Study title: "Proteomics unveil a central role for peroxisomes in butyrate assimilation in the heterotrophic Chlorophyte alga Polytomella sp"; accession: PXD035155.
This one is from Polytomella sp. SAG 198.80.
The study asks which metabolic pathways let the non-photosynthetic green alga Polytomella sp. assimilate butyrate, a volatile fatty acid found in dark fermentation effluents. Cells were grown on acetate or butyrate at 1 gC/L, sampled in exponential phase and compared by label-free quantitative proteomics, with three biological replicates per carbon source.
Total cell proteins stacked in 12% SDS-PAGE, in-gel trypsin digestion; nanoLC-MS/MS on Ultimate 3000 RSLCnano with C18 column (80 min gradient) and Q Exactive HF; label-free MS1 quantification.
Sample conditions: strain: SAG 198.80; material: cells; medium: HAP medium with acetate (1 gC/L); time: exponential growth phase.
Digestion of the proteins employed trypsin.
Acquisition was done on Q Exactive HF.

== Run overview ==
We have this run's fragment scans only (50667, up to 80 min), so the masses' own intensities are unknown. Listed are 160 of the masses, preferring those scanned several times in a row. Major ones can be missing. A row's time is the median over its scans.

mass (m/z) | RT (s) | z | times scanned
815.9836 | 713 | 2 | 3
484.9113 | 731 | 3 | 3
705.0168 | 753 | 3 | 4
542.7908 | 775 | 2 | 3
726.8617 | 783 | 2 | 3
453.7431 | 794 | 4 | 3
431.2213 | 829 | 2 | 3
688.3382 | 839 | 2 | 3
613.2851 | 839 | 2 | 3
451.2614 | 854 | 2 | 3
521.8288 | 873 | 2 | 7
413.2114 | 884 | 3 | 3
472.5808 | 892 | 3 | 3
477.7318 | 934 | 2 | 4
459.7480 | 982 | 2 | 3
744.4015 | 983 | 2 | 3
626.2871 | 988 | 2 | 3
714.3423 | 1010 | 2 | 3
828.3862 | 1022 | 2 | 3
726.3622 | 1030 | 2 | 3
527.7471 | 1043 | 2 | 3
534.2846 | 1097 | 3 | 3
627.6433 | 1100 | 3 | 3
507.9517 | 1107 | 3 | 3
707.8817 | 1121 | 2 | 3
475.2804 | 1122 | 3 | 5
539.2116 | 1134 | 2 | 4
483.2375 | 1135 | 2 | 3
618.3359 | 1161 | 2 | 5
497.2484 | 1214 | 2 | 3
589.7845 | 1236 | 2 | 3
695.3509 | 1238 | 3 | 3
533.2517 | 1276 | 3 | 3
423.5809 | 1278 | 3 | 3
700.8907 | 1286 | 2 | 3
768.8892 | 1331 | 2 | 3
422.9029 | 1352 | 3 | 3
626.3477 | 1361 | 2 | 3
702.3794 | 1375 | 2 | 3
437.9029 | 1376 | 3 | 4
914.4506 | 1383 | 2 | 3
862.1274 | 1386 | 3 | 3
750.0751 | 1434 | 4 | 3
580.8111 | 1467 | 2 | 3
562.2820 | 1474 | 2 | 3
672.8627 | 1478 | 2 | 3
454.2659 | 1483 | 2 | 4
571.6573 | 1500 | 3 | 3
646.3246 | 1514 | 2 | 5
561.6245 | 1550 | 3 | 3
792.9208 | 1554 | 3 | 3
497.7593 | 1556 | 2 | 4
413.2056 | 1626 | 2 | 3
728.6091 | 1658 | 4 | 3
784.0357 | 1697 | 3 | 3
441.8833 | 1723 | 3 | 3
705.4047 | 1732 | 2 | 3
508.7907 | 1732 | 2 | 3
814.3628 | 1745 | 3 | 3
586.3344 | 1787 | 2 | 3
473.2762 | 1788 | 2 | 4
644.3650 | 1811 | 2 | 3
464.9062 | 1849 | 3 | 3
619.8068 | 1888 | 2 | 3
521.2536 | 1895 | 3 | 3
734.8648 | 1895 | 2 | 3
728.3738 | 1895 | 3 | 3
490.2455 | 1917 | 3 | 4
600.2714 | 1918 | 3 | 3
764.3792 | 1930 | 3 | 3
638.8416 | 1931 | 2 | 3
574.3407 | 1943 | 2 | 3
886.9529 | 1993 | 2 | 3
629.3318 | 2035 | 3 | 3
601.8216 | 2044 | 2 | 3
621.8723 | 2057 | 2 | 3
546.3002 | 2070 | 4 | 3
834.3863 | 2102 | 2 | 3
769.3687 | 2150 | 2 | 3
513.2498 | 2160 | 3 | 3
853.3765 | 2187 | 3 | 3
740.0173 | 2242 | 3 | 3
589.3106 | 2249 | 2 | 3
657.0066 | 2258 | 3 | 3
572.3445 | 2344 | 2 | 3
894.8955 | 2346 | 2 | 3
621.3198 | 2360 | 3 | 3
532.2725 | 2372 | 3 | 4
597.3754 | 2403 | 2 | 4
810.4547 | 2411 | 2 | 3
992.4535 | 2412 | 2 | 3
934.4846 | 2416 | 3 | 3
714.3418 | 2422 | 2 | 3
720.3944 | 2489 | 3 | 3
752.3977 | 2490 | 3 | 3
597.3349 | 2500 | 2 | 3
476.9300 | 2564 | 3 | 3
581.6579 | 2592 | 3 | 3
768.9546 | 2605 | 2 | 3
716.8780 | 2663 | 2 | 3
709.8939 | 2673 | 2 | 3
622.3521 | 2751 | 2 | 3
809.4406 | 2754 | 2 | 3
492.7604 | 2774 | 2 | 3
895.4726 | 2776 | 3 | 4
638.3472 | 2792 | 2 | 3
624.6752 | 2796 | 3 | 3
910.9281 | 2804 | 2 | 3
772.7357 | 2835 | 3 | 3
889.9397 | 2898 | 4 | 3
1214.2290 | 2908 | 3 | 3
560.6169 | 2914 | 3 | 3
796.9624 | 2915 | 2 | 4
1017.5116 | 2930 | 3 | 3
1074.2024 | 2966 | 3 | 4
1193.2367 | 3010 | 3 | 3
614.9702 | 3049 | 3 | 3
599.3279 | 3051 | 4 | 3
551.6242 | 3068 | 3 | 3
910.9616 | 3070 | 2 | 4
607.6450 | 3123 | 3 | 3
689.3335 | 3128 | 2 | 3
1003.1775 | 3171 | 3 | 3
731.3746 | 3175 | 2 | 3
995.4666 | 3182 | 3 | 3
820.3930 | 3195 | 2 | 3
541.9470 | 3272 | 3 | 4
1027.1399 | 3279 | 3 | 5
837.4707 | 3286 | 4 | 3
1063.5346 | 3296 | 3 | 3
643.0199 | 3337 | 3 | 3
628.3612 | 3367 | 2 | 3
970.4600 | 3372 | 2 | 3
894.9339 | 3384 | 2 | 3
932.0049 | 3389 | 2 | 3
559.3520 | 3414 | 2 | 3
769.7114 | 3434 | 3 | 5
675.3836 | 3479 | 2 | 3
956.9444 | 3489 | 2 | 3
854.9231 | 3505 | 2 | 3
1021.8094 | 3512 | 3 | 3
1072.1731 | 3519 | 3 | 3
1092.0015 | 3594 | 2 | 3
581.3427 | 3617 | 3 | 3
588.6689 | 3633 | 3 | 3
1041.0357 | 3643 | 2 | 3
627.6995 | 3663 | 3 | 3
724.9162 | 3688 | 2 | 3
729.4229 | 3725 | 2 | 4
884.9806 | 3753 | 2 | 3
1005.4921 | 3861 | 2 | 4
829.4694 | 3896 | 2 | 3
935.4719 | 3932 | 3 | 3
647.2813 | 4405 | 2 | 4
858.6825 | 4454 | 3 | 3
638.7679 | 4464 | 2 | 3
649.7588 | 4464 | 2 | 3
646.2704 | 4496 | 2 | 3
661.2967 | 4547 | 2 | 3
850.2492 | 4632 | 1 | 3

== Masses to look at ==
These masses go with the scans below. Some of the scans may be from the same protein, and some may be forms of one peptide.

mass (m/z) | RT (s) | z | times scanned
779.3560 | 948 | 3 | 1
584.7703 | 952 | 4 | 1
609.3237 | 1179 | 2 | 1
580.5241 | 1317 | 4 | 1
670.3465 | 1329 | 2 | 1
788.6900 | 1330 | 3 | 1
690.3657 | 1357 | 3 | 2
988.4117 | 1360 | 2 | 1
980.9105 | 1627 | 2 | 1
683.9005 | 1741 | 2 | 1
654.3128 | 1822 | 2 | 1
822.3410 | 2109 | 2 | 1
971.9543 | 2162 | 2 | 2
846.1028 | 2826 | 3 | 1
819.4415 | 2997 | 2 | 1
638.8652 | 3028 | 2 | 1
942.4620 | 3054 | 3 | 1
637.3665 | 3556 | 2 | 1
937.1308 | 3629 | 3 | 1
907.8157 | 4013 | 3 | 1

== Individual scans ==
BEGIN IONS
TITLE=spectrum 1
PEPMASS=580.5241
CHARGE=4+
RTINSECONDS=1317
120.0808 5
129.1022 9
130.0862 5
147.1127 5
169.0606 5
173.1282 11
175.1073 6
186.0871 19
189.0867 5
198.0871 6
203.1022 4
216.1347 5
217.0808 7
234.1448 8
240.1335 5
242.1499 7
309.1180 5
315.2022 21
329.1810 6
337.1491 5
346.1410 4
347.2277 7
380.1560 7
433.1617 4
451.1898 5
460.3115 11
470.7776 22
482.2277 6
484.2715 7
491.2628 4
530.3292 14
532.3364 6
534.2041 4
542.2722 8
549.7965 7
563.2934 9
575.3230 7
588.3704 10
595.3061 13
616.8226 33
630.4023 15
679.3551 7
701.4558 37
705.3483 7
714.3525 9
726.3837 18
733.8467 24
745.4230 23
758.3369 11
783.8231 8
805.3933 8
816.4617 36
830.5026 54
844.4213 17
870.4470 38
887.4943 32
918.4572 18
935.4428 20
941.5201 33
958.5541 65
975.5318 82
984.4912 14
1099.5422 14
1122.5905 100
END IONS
What each peak is: 147.1127 is y1 +K, 542.2722 is y5, 758.3369 is y7 +TD, 984.4912 is y9 +IL, 217.0808 is b2 +TD, 433.1617 is b4 +SE, 129.1022 is y1-H2O, 130.0862 is y1-NH3, 935.4428 is y17-NH3 2+, 189.0867 is a2
Putative peptide: TDSEVTVDMDKNILTDHSNGK, probability 90%
Source protein: 3-isopropylmalate dehydratase (A6XGU6, Polytomella parva)

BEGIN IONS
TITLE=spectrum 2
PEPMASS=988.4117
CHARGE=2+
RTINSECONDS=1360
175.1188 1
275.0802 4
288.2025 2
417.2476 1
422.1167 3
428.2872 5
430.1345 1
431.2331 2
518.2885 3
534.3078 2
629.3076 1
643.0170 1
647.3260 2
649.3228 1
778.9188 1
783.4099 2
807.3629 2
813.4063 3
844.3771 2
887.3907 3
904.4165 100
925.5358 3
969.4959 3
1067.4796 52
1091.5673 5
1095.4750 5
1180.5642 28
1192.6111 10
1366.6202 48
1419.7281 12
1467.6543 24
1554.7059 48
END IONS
What each peak is: 175.1188 is y1 +R, 288.2025 is y2 +L, 417.2476 is y3 +E, 518.2885 is y4 +T, 647.3260 is y5 +E, 807.3629 is y6 +C[Carbamidomethyl], 904.4165 is y7 +P, 1067.4796 is y8 +Y, 1180.5642 is y9 +L, 1366.6202 is y11 +GE, 1554.7059 is y13 +ST, 275.0802 is b2 +NC[Carbamidomethyl], 422.1167 is b3 +M[Oxidation], 887.3907 is y7-NH3
Putative peptide: NC[Carbamidomethyl]M[Oxidation]STGELYPC[Carbamidomethyl]ETELR, probability 99%
Source protein: 3-isopropylmalate dehydratase (A6XGU6, Polytomella parva)

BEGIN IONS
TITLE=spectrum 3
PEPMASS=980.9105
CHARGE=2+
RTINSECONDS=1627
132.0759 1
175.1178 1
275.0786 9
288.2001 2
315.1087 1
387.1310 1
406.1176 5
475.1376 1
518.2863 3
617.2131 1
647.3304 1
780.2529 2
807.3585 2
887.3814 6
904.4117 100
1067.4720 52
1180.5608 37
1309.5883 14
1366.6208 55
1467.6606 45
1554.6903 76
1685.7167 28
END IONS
What each peak is: 175.1178 is y1 +R, 288.2001 is y2 +L, 518.2863 is y4 +TE, 647.3304 is y5 +E, 807.3585 is y6 +C[Carbamidomethyl], 904.4117 is y7 +P, 1067.4720 is y8 +Y, 1180.5608 is y9 +L, 1309.5883 is y10 +E, 1366.6208 is y11 +G, 1467.6606 is y12 +T, 1554.6903 is y13 +S, 1685.7167 is y14 +M, 275.0786 is b2 +NC[Carbamidomethyl], 406.1176 is b3 +M, 780.2529 is b7, 887.3814 is y7-NH3, 475.1376 is b4-H2O, 387.1310 is internal PC[Carbamidomethyl]E, 617.2131 is internal PC[Carbamidomethyl]ETE
Putative peptide: NC[Carbamidomethyl]MSTGELYPC[Carbamidomethyl]ETELR isolated at M+1, probability 99%
Source protein: 3-isopropylmalate dehydratase (A6XGU6, Polytomella parva)

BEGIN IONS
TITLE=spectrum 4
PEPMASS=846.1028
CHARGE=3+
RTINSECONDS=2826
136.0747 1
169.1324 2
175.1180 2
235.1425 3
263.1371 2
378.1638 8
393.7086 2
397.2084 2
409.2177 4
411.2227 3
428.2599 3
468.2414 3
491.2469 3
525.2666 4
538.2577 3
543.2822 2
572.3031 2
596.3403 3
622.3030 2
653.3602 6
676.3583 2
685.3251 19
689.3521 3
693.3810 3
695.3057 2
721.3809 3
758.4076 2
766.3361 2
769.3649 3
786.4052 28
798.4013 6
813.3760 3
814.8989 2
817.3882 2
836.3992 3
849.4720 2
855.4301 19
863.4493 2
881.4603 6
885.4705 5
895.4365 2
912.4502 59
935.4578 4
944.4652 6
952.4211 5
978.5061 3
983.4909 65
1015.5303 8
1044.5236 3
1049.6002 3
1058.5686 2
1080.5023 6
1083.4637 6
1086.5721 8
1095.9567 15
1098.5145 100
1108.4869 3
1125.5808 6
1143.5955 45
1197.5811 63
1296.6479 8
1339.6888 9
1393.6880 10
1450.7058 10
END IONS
What each peak is: 175.1180 is y1 +R, 409.2177 is y3 +YA, 538.2577 is y4 +E, 685.3251 is y5 +F, 798.4013 is y6 +I, 855.4301 is y7 +G, 912.4502 is y8 +G, 983.4909 is y9 +A, 1098.5145 is y10 +D, 1197.5811 is y11 +V, 1296.6479 is y12 +V, 1393.6880 is y13 +P, 263.1371 is b2 +VY, 378.1638 is b3 +D, 491.2469 is b4 +L, 1015.5303 is b9, 1086.5721 is b10 +A, 1143.5955 is b11 +G, 572.3031 is b11 2+, 1080.5023 is y10-H2O, 817.3882 is y16-NH3 2+, 1125.5808 is b11-H2O, 235.1425 is a2, 397.2084 is internal PIGE, 411.2227 is internal PVVD, 468.2414 is internal PIGEA, 525.2666 is internal PIGEAG, 136.0747 is immonium Y
Putative peptide: VYDLKPIGEAGPVVDAGGIFEYAR, probability 99%
Source protein: 3-isopropylmalate dehydratase (A6XGU6, Polytomella parva)

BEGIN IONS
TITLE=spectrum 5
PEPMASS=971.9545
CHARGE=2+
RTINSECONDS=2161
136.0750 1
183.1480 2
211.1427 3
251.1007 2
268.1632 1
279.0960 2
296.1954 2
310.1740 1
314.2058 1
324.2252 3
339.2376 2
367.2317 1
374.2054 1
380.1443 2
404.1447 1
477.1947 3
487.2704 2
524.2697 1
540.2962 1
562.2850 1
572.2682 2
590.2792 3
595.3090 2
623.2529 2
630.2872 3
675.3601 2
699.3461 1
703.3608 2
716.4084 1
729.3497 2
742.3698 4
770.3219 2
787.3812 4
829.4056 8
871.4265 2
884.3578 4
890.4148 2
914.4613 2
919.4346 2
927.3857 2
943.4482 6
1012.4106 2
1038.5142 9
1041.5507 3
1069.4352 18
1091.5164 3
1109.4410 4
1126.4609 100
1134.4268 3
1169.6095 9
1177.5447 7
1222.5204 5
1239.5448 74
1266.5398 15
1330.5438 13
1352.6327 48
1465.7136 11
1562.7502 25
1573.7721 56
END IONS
What each peak is: 623.2529 is y6, 770.3219 is y7 +F, 884.3578 is y8 +N, 1012.4106 is y9 +Q, 1069.4352 is y10 +G, 1126.4609 is y11 +G, 1239.5448 is y12 +I, 1352.6327 is y13 +I, 1465.7136 is y14 +I, 1562.7502 is y15 +P, 380.1443 is b3 +TDY, 477.1947 is b4 +P, 590.2792 is b5 +I, 703.3608 is b6 +I, 1109.4410 is y11-NH3, 1222.5204 is y12-NH3, 572.2682 is b5-H2O, 562.2850 is a5, 183.1480 is internal PI-CO, 211.1427 is internal PI, 251.1007 is internal DY-CO, 279.0960 is internal DY, 324.2252 is internal PII, 374.2054 is internal YPI, 136.0750 is immonium Y
Putative peptide: TDYPIIIGGQNFGC[Carbamidomethyl]GSSR isolated at M+1, probability 99%
Source protein: 3-isopropylmalate dehydratase (A6XGU6, Polytomella parva)

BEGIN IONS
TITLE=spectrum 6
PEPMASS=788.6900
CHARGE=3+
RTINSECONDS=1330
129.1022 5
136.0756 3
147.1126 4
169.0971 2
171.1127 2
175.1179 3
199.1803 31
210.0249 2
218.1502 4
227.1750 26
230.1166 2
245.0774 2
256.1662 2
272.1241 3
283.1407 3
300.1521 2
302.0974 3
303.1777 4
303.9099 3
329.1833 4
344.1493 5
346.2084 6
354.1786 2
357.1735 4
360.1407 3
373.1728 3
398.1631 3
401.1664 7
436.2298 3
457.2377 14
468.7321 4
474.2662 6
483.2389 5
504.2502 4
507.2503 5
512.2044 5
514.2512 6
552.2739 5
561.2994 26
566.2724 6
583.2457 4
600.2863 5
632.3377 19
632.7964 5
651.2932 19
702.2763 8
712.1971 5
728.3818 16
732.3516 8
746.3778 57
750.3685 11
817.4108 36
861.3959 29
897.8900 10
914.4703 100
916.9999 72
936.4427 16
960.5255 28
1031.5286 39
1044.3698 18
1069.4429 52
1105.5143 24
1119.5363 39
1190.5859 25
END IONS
What each peak is: none
Putative peptide: no confident match

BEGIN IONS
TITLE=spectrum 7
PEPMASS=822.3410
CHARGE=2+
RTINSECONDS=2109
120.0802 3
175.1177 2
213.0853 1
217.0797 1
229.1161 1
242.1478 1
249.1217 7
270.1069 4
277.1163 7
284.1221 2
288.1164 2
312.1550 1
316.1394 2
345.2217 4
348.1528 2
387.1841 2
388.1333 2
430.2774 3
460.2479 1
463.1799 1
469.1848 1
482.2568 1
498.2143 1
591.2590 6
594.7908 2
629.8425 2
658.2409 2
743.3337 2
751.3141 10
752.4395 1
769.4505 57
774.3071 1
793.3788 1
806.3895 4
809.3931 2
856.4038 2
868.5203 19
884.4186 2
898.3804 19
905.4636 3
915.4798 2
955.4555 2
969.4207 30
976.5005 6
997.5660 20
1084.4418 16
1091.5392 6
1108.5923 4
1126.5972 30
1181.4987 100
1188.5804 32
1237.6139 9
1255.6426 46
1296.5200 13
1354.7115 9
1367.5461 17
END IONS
What each peak is: 175.1177 is y1 +R, 345.2217 is y3 +AV, 460.2479 is y4 +D, 751.3141 is y6 +C[Carbamidomethyl]M, 898.3804 is y7 +F, 969.4207 is y8 +A, 1084.4418 is y9 +D, 1181.4987 is y10 +P, 591.2590 is y10 2+, 1296.5200 is y11 +D, 277.1163 is b2 +FE, 348.1528 is b3 +A, 463.1799 is b4 +D, 249.1217 is a2, 213.0853 is internal DP, 284.1221 is internal ADP, 120.0802 is immonium F
Putative peptide: FEADPDAFC[Carbamidomethyl]MDAVR, probability 99%
Source protein: Ribosome biogenesis regulatory protein (PPAR00522_LOCUS7694, A0A7S0V0R9, Polytomella parva)

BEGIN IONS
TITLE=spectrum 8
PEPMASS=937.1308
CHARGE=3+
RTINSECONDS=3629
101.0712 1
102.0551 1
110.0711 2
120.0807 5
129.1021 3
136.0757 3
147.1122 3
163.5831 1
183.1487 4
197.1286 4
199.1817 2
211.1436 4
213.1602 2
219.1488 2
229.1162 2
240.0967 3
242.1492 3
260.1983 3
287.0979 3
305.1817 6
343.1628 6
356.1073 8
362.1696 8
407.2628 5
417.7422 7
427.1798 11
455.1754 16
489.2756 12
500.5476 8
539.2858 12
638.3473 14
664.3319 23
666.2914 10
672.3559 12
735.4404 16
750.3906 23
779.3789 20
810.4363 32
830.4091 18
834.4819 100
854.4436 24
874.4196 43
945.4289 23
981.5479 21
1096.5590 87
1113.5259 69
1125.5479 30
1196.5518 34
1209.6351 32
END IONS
What each peak is: 147.1122 is y1 +K, 305.1817 is y3 +SA, 539.2858 is y5 +YA, 638.3473 is y6 +V, 834.4819 is y8 +PV, 417.7422 is y8 2+, 981.5479 is y9 +F, 1096.5590 is y10 +D, 1209.6351 is y11 +L, 362.1696 is b3 +VFD, 854.4436 is b7, 1113.5259 is b10 +MGA, 129.1021 is y1-H2O, 219.1488 is a2, 197.1286 is internal PV, 229.1162 is internal DL, 242.1492 is internal QL, 101.0712 is immonium Q, 102.0551 is immonium E, 110.0711 is immonium H, 120.0807 is immonium F, 136.0757 is immonium Y
Putative peptide: VFDLLHEMGATEEQLDFPVVYASAK, probability 90%
Source protein: Tr-type G domain-containing protein (PPAR00522_LOCUS1268, A0A7S0UNC2, Polytomella parva)

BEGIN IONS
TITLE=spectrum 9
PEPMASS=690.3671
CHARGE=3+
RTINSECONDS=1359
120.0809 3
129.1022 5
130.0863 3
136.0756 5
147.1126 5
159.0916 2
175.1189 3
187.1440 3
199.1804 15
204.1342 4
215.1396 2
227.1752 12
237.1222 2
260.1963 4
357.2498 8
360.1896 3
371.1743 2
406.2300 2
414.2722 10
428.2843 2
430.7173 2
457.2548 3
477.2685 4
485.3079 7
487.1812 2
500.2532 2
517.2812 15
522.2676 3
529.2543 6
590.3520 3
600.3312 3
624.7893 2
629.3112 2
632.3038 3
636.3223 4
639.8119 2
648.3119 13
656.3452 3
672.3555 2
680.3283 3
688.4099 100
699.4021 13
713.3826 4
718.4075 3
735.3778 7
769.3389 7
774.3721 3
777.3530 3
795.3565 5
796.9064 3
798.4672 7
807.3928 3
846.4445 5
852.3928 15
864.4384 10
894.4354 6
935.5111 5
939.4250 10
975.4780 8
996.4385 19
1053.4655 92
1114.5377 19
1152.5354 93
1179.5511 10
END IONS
What each peak is: 147.1126 is y1 +K, 204.1342 is y2 +G, 414.2722 is y4 +PI, 485.3079 is y5 +A, 600.3312 is y6 +D, 699.4021 is y7 +V, 798.4672 is y8 +V, 796.9064 is y15 2+, 846.4445 is y16 2+ +V, 215.1396 is b2 +IT, 477.2685 is b4 +YV, 636.3223 is b11 2+, 735.3778 is b13 2+ +VV, 129.1022 is y1-H2O, 130.0863 is y1-NH3, 360.1896 is b3-H2O, 187.1440 is a2, 136.0756 is immonium Y
Putative peptide: ITYVDKEGVEHVVDAPIGK, probability 90%
Source protein: 2Fe-2S ferredoxin (PPAR00522_LOCUS9, A0A7S0UIA1, Polytomella parva)

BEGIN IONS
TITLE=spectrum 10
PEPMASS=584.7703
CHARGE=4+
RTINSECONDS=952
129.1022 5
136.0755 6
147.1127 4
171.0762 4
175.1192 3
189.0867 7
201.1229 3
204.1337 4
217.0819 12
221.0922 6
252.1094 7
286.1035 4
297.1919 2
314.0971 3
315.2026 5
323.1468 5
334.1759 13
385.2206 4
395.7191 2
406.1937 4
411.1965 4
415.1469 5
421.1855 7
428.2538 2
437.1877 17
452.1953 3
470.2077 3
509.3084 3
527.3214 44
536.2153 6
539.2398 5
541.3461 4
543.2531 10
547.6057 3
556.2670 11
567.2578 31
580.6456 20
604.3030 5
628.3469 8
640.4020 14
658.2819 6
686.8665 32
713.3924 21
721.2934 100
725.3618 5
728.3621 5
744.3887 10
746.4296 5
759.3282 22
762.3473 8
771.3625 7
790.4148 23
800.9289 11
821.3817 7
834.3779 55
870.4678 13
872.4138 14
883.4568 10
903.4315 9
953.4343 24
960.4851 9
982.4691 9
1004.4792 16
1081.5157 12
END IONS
What each peak is: 147.1127 is y1 +K, 204.1337 is y2 +G, 406.1937 is y4 +SN[Deamidated], 543.2531 is y5 +H, 658.2819 is y6 +D, 759.3282 is y7 +T, 872.4138 is y8 +L, 217.0819 is b2 +TD, 129.1022 is y1-H2O, 286.1035 is b3-H2O, 415.1469 is b4-H2O, 189.0867 is a2
Putative peptide: TDSEVTVDM[Oxidation]DKNILTDHSN[Deamidated]GK, probability 85%
Source protein: 3-isopropylmalate dehydratase (A6XGU6, Polytomella parva)

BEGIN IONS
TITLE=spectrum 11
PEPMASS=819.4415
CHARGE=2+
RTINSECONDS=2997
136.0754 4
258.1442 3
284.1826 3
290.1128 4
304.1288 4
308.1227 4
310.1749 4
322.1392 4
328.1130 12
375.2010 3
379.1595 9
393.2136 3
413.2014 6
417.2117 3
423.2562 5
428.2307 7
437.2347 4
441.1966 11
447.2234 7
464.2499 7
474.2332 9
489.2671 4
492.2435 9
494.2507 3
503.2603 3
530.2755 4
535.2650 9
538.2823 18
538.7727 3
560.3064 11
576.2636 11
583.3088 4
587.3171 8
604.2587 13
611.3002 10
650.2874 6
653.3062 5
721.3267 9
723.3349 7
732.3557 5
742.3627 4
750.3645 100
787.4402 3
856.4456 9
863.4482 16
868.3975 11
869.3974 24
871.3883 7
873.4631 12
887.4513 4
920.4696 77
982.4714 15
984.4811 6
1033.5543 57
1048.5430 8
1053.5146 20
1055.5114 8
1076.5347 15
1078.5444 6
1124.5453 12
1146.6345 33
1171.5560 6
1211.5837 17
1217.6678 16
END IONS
What each peak is: 310.1749 is y2 +YK, 423.2562 is y3 +L, 538.2823 is y4 +D, 653.3062 is y5 +D, 750.3645 is y6 +P, 863.4482 is y7 +L, 920.4696 is y8 +G, 1033.5543 is y9 +I, 1146.6345 is y10 +L, 1217.6678 is y11 +A, 258.1442 is b3 +LGS, 492.2435 is b5 +YA, 732.3557 is y6-H2O, 474.2332 is b5-H2O, 587.3171 is b6-H2O, 464.2499 is a5, 290.1128 is internal GSY-H2O, 304.1288 is internal SYA-H2O, 308.1227 is internal GSY, 322.1392 is internal SYA, 328.1130 is internal PDD, 379.1595 is internal GSYA, 441.1966 is internal LPDD, 604.2587 is internal PDDLY, 136.0754 is immonium Y
Putative peptide: LGSYALIGLPDDLYK, probability 99%
Source protein: 3-isopropylmalate dehydratase (A6XGU6, Polytomella parva)

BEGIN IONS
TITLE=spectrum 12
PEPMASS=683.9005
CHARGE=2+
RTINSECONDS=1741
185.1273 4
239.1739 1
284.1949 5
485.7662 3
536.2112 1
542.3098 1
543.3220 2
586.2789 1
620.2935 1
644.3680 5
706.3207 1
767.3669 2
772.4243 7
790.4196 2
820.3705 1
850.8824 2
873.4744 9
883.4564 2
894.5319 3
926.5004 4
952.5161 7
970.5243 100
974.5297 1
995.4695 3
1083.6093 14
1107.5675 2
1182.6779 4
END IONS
What each peak is: 543.3220 is y5, 644.3680 is y6 +T, 772.4243 is y7 +Q, 873.4744 is y8 +T, 970.5243 is y9 +P, 485.7662 is y9 2+, 1083.6093 is y10 +L, 542.3098 is y10 2+, 1182.6779 is y11 +V, 185.1273 is b2 +LA, 284.1949 is b3 +V, 952.5161 is y9-H2O, 586.2789 is internal PTQTSA
Putative peptide: LAVLPTQTSALPR, probability 99%
Source protein: Ribosome biogenesis regulatory protein (PPAR00522_LOCUS7694, A0A7S0V0R9, Polytomella parva)

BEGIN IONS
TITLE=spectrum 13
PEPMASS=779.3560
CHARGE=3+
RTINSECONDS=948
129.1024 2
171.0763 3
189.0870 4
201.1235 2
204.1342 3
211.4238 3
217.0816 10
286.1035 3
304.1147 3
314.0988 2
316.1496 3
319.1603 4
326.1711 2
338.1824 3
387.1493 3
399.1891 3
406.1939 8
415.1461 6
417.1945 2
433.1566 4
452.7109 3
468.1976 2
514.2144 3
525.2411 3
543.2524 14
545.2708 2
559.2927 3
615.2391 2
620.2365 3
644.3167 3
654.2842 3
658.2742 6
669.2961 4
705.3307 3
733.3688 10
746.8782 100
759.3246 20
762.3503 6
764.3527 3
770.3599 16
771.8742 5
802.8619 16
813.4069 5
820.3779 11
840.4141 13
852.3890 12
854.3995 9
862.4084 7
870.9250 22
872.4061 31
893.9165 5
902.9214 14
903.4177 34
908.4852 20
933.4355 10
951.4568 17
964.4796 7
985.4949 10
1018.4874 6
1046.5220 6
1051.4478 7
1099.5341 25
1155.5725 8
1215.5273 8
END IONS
The same neutral mass as scan 10, in a different charge state and at about the same time. Recurring here: scan 10's b2, y2, y4, y5, y6, y7 and y8.
What each peak is: 204.1342 is y2 +GK, 319.1603 is y3 +N[Deamidated], 406.1939 is y4 +S, 543.2524 is y5 +H, 658.2742 is y6 +D, 759.3246 is y7 +T, 872.4061 is y8 +L, 985.4949 is y9 +I, 1099.5341 is y10 +N, 802.8619 is y14 2+, 852.3890 is y15 2+ +V, 902.9214 is y16 2+ +T, 217.0816 is b2 +TD, 304.1147 is b3 +S, 433.1566 is b4 +E, 129.1024 is y1-H2O, 525.2411 is y5-H2O, 854.3995 is y8-H2O, 870.9250 is y16-CH4SO 2+, 893.9165 is y16-H2O 2+, 286.1035 is b3-H2O, 415.1461 is b4-H2O, 514.2144 is b5-H2O, 189.0870 is a2, 316.1496 is internal SEV, 417.1945 is internal SEVT
Putative peptide: TDSEVTVDM[Oxidation]DKNILTDHSN[Deamidated]GK, probability 98%
Source protein: 3-isopropylmalate dehydratase (A6XGU6, Polytomella parva)

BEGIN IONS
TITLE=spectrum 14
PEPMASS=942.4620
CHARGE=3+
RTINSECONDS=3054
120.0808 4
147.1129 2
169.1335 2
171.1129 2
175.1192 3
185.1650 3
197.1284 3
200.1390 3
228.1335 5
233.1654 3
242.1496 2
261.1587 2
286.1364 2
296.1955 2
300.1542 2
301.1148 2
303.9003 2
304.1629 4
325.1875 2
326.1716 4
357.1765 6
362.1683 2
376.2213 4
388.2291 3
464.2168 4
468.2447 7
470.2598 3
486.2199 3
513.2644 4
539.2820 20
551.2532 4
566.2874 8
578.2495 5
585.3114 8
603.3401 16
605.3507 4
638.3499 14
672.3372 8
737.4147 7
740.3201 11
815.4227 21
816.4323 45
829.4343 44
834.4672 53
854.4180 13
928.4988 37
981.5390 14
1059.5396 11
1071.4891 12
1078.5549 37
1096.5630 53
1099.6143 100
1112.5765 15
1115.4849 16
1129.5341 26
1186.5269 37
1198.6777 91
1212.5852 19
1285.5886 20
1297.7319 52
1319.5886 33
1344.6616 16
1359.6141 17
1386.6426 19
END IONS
Compared with scan 8, this peptide measures about 15.99 Da heavier. Recurring here: scan 8's b3, y1, y5, y6, y8, y9 and y10. Moved by the same mass: scan 8's b10 to 1129.5341.
What each peak is: 147.1129 is y1 +K, 376.2213 is y4 +ASA, 539.2820 is y5 +Y, 638.3499 is y6 +V, 737.4147 is y7 +V, 834.4672 is y8 +P, 981.5390 is y9 +F, 1096.5630 is y10 +D, 362.1683 is b3 +VFD, 1129.5341 is b10, 1359.6141 is b12 +TE, 200.1390 is y2-H2O, 1078.5549 is y10-H2O, 1212.5852 is b11-H2O, 296.1955 is internal PVV, 357.1765 is internal QLD, 486.2199 is internal EQLD, 120.0808 is immonium F
Putative peptide: VFDLLHEM[Oxidation]GATEEQLDFPVVYASAK, probability 90%
Source protein: Tr-type G domain-containing protein (PPAR00522_LOCUS1268, A0A7S0UNC2, Polytomella parva)

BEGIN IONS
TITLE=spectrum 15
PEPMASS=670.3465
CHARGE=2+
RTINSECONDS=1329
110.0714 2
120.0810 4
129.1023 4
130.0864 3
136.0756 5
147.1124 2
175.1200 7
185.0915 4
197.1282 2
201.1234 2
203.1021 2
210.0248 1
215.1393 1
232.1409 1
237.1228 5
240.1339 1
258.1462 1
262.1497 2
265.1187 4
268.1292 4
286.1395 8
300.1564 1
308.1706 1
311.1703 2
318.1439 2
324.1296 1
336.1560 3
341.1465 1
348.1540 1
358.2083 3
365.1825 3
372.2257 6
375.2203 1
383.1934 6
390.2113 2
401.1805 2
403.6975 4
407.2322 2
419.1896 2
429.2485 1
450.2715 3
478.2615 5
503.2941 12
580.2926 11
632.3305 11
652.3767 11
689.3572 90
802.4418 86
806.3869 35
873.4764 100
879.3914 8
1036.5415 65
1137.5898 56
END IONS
What each peak is: 175.1200 is y1 +R, 262.1497 is y2 +S, 390.2113 is y3 +Q, 503.2941 is y4 +L, 632.3305 is y5 +E, 689.3572 is y6 +G, 802.4418 is y7 +L, 873.4764 is y8 +A, 1036.5415 is y9 +Y, 1137.5898 is y10 +T, 203.1021 is b2 +TT, 185.0915 is b2-H2O, 286.1395 is b3-H2O, 237.1228 is internal TY-CO, 265.1187 is internal TY, 300.1564 is internal LGE, 318.1439 is internal TYA-H2O, 336.1560 is internal TYA, 136.0756 is immonium Y
Putative peptide: TTTYALGELQSR, probability 99%
Source protein: Tr-type G domain-containing protein (PPAR00522_LOCUS1268, A0A7S0UNC2, Polytomella parva)

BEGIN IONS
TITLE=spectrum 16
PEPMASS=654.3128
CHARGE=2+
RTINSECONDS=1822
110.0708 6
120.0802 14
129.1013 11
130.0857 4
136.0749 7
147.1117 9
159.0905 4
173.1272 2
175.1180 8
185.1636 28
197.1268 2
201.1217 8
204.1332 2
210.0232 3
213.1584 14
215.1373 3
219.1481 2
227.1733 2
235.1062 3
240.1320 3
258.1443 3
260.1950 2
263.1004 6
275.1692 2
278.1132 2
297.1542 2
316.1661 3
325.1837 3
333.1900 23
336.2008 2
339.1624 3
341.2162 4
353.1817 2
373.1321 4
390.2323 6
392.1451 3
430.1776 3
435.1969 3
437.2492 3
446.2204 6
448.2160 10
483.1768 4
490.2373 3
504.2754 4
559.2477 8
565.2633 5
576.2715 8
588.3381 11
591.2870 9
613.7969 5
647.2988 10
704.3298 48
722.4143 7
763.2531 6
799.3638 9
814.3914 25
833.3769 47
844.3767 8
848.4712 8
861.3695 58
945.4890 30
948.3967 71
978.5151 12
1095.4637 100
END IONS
What each peak is: 147.1117 is y1 +K, 333.1900 is y2 +W, 448.2160 is y3 +D, 576.2715 is y4 +Q, 704.3298 is y6 +GA, 833.3769 is y7 +E, 948.3967 is y8 +D, 1095.4637 is y9 +F, 213.1584 is b2 +LV, 129.1013 is y1-H2O, 130.0857 is y1-NH3, 316.1661 is y2-NH3, 559.2477 is y4-NH3, 185.1636 is a2, 235.1062 is internal FD-CO, 263.1004 is internal FD, 373.1321 is internal DEGA, 392.1451 is internal FDE, 120.0802 is immonium F, 159.0905 is immonium W
Putative peptide: LVFDEGAQDWK, probability 99%
Source protein: Ribosome biogenesis regulatory protein (PPAR00522_LOCUS7694, A0A7S0V0R9, Polytomella parva)

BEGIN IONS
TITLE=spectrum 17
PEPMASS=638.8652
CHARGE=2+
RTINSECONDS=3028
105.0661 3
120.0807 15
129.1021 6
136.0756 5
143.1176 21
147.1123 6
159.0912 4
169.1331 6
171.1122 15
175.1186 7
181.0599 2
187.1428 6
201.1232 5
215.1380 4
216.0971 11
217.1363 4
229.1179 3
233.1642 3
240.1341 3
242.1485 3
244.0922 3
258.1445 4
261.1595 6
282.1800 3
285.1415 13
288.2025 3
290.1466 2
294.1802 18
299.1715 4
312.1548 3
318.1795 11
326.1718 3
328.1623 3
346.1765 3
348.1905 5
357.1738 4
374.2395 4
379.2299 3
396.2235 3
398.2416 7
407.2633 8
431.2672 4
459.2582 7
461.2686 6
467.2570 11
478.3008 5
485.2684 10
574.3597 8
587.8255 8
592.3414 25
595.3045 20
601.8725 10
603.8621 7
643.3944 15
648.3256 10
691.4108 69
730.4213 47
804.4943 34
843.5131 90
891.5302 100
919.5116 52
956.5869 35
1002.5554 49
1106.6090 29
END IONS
What each peak is: 147.1123 is y1 +K, 294.1802 is y2 +F, 407.2633 is y3 +L, 478.3008 is y4 +A, 592.3414 is y5 +N, 691.4108 is y6 +V, 804.4943 is y7 +I, 891.5302 is y8 +S, 1106.6090 is y10 +SQ, 171.1122 is b2 +GI, 258.1445 is b3 +S, 129.1021 is y1-H2O, 1002.5554 is y9-NH3, 240.1341 is b3-H2O, 143.1176 is a2, 201.1232 is internal IS, 216.0971 is internal SQ, 233.1642 is internal LF-CO, 261.1595 is internal LF, 299.1715 is internal NAL, 398.2416 is internal IVNA, 120.0807 is immonium F
Putative peptide: GISQSIVNALFK, probability 99%
Source protein: Ribosome biogenesis regulatory protein (PPAR00522_LOCUS7694, A0A7S0V0R9, Polytomella parva)

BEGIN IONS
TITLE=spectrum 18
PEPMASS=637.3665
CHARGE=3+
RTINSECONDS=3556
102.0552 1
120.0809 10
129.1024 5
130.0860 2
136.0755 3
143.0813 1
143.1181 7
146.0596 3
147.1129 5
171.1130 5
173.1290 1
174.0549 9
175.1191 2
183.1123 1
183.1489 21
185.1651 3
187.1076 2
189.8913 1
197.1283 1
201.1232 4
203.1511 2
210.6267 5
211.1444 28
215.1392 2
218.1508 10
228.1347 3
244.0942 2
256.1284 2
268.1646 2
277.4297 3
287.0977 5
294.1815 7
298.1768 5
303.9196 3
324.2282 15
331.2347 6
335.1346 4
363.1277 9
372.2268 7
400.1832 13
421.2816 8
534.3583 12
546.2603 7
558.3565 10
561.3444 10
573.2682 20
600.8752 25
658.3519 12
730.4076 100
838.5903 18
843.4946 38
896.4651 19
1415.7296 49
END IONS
What each peak is: none
Putative peptide: no peptide assigned

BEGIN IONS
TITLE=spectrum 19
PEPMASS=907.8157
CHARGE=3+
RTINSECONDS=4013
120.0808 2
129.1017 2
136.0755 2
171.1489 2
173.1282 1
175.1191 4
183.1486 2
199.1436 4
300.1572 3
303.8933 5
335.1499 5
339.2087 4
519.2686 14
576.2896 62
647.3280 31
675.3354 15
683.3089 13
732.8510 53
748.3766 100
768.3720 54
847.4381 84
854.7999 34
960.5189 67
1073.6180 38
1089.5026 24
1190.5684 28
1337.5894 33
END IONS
What each peak is: none
Putative peptide: no confident match

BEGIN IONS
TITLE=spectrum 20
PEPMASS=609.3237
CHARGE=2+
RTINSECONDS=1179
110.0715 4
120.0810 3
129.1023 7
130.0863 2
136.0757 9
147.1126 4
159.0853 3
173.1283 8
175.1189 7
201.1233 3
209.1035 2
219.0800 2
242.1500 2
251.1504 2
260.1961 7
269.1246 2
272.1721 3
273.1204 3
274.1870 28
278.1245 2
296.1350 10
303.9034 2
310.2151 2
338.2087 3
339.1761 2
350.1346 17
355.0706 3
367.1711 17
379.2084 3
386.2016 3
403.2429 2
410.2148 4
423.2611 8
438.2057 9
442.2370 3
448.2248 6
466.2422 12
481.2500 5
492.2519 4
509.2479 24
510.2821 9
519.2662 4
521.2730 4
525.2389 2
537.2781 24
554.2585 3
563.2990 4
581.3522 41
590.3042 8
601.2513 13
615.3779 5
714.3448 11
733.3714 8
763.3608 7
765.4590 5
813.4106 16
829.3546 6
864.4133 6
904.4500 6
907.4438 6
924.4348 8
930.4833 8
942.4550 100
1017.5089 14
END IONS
What each peak is: 175.1189 is y1 +R, 274.1870 is y2 +V, 615.3779 is y5 +ILD, 930.4833 is y8 +AED, 601.2513 is b5, 714.3448 is b6 +I, 942.4550 is b8 +LD, 521.2730 is b9 2+ +V, 269.1246 is b2-NH3, 339.1761 is b3-H2O, 924.4348 is b8-H2O
Putative peptide: ERAEDILDVR isolated at M+2, probability 95%
Source protein: Ribosome biogenesis regulatory protein (PPAR00522_LOCUS7694, A0A7S0V0R9, Polytomella parva)

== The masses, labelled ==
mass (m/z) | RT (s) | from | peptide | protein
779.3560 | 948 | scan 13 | TDSEVTVDM[Oxidation]DKNILTDHSN[Deamidated]GK | 3-isopropylmalate dehydratase (A6XGU6)
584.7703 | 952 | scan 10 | TDSEVTVDM[Oxidation]DKNILTDHSN[Deamidated]GK | 3-isopropylmalate dehydratase (A6XGU6)
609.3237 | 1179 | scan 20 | ERAEDILDVR isolated at M+2 | Ribosome biogenesis regulatory protein (A0A7S0V0R9)
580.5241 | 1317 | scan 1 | TDSEVTVDMDKNILTDHSNGK | 3-isopropylmalate dehydratase (A6XGU6)
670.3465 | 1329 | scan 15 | TTTYALGELQSR | Tr-type G domain-containing protein (A0A7S0UNC2)
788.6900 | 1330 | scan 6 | unassigned | -
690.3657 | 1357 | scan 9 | ITYVDKEGVEHVVDAPIGK | 2Fe-2S ferredoxin (A0A7S0UIA1)
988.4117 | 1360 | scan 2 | NC[Carbamidomethyl]M[Oxidation]STGELYPC[Carbamidomethyl]ETELR | 3-isopropylmalate dehydratase (A6XGU6)
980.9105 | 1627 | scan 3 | NC[Carbamidomethyl]MSTGELYPC[Carbamidomethyl]ETELR isolated at M+1 | 3-isopropylmalate dehydratase (A6XGU6)
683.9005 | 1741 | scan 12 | LAVLPTQTSALPR | Ribosome biogenesis regulatory protein (A0A7S0V0R9)
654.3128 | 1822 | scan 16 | LVFDEGAQDWK | Ribosome biogenesis regulatory protein (A0A7S0V0R9)
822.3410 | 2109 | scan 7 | FEADPDAFC[Carbamidomethyl]MDAVR | Ribosome biogenesis regulatory protein (A0A7S0V0R9)
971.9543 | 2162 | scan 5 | TDYPIIIGGQNFGC[Carbamidomethyl]GSSR isolated at M+1 | 3-isopropylmalate dehydratase (A6XGU6)
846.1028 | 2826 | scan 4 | VYDLKPIGEAGPVVDAGGIFEYAR | 3-isopropylmalate dehydratase (A6XGU6)
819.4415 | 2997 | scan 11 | LGSYALIGLPDDLYK | 3-isopropylmalate dehydratase (A6XGU6)
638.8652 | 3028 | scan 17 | GISQSIVNALFK | Ribosome biogenesis regulatory protein (A0A7S0V0R9)
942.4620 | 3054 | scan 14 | VFDLLHEM[Oxidation]GATEEQLDFPVVYASAK | Tr-type G domain-containing protein (A0A7S0UNC2)
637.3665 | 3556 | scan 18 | unassigned | -
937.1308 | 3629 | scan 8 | VFDLLHEMGATEEQLDFPVVYASAK | Tr-type G domain-containing protein (A0A7S0UNC2)
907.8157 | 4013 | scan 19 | unassigned | -

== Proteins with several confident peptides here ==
- Scans 1, 2, 3, 4, 5, 10, 11 and 13: 5 peptides of 3-isopropylmalate dehydratase (A6XGU6, Polytomella parva). These scans cover residues 39-53, 64-81, 108-123 and 130-174 of its 182 residues.
- Scans 7, 12, 16, 17 and 20: 5 peptides of Ribosome biogenesis regulatory protein (PPAR00522_LOCUS7694, A0A7S0V0R9, Polytomella parva). These scans cover residues 49-74, 85-97, 127-137 and 248-257 of its 316 residues.
- Scans 8, 14 and 15: 2 peptides of Tr-type G domain-containing protein (PPAR00522_LOCUS1268, A0A7S0UNC2, Polytomella parva). These scans cover residues 233-257 and 636-647 of its 749 residues.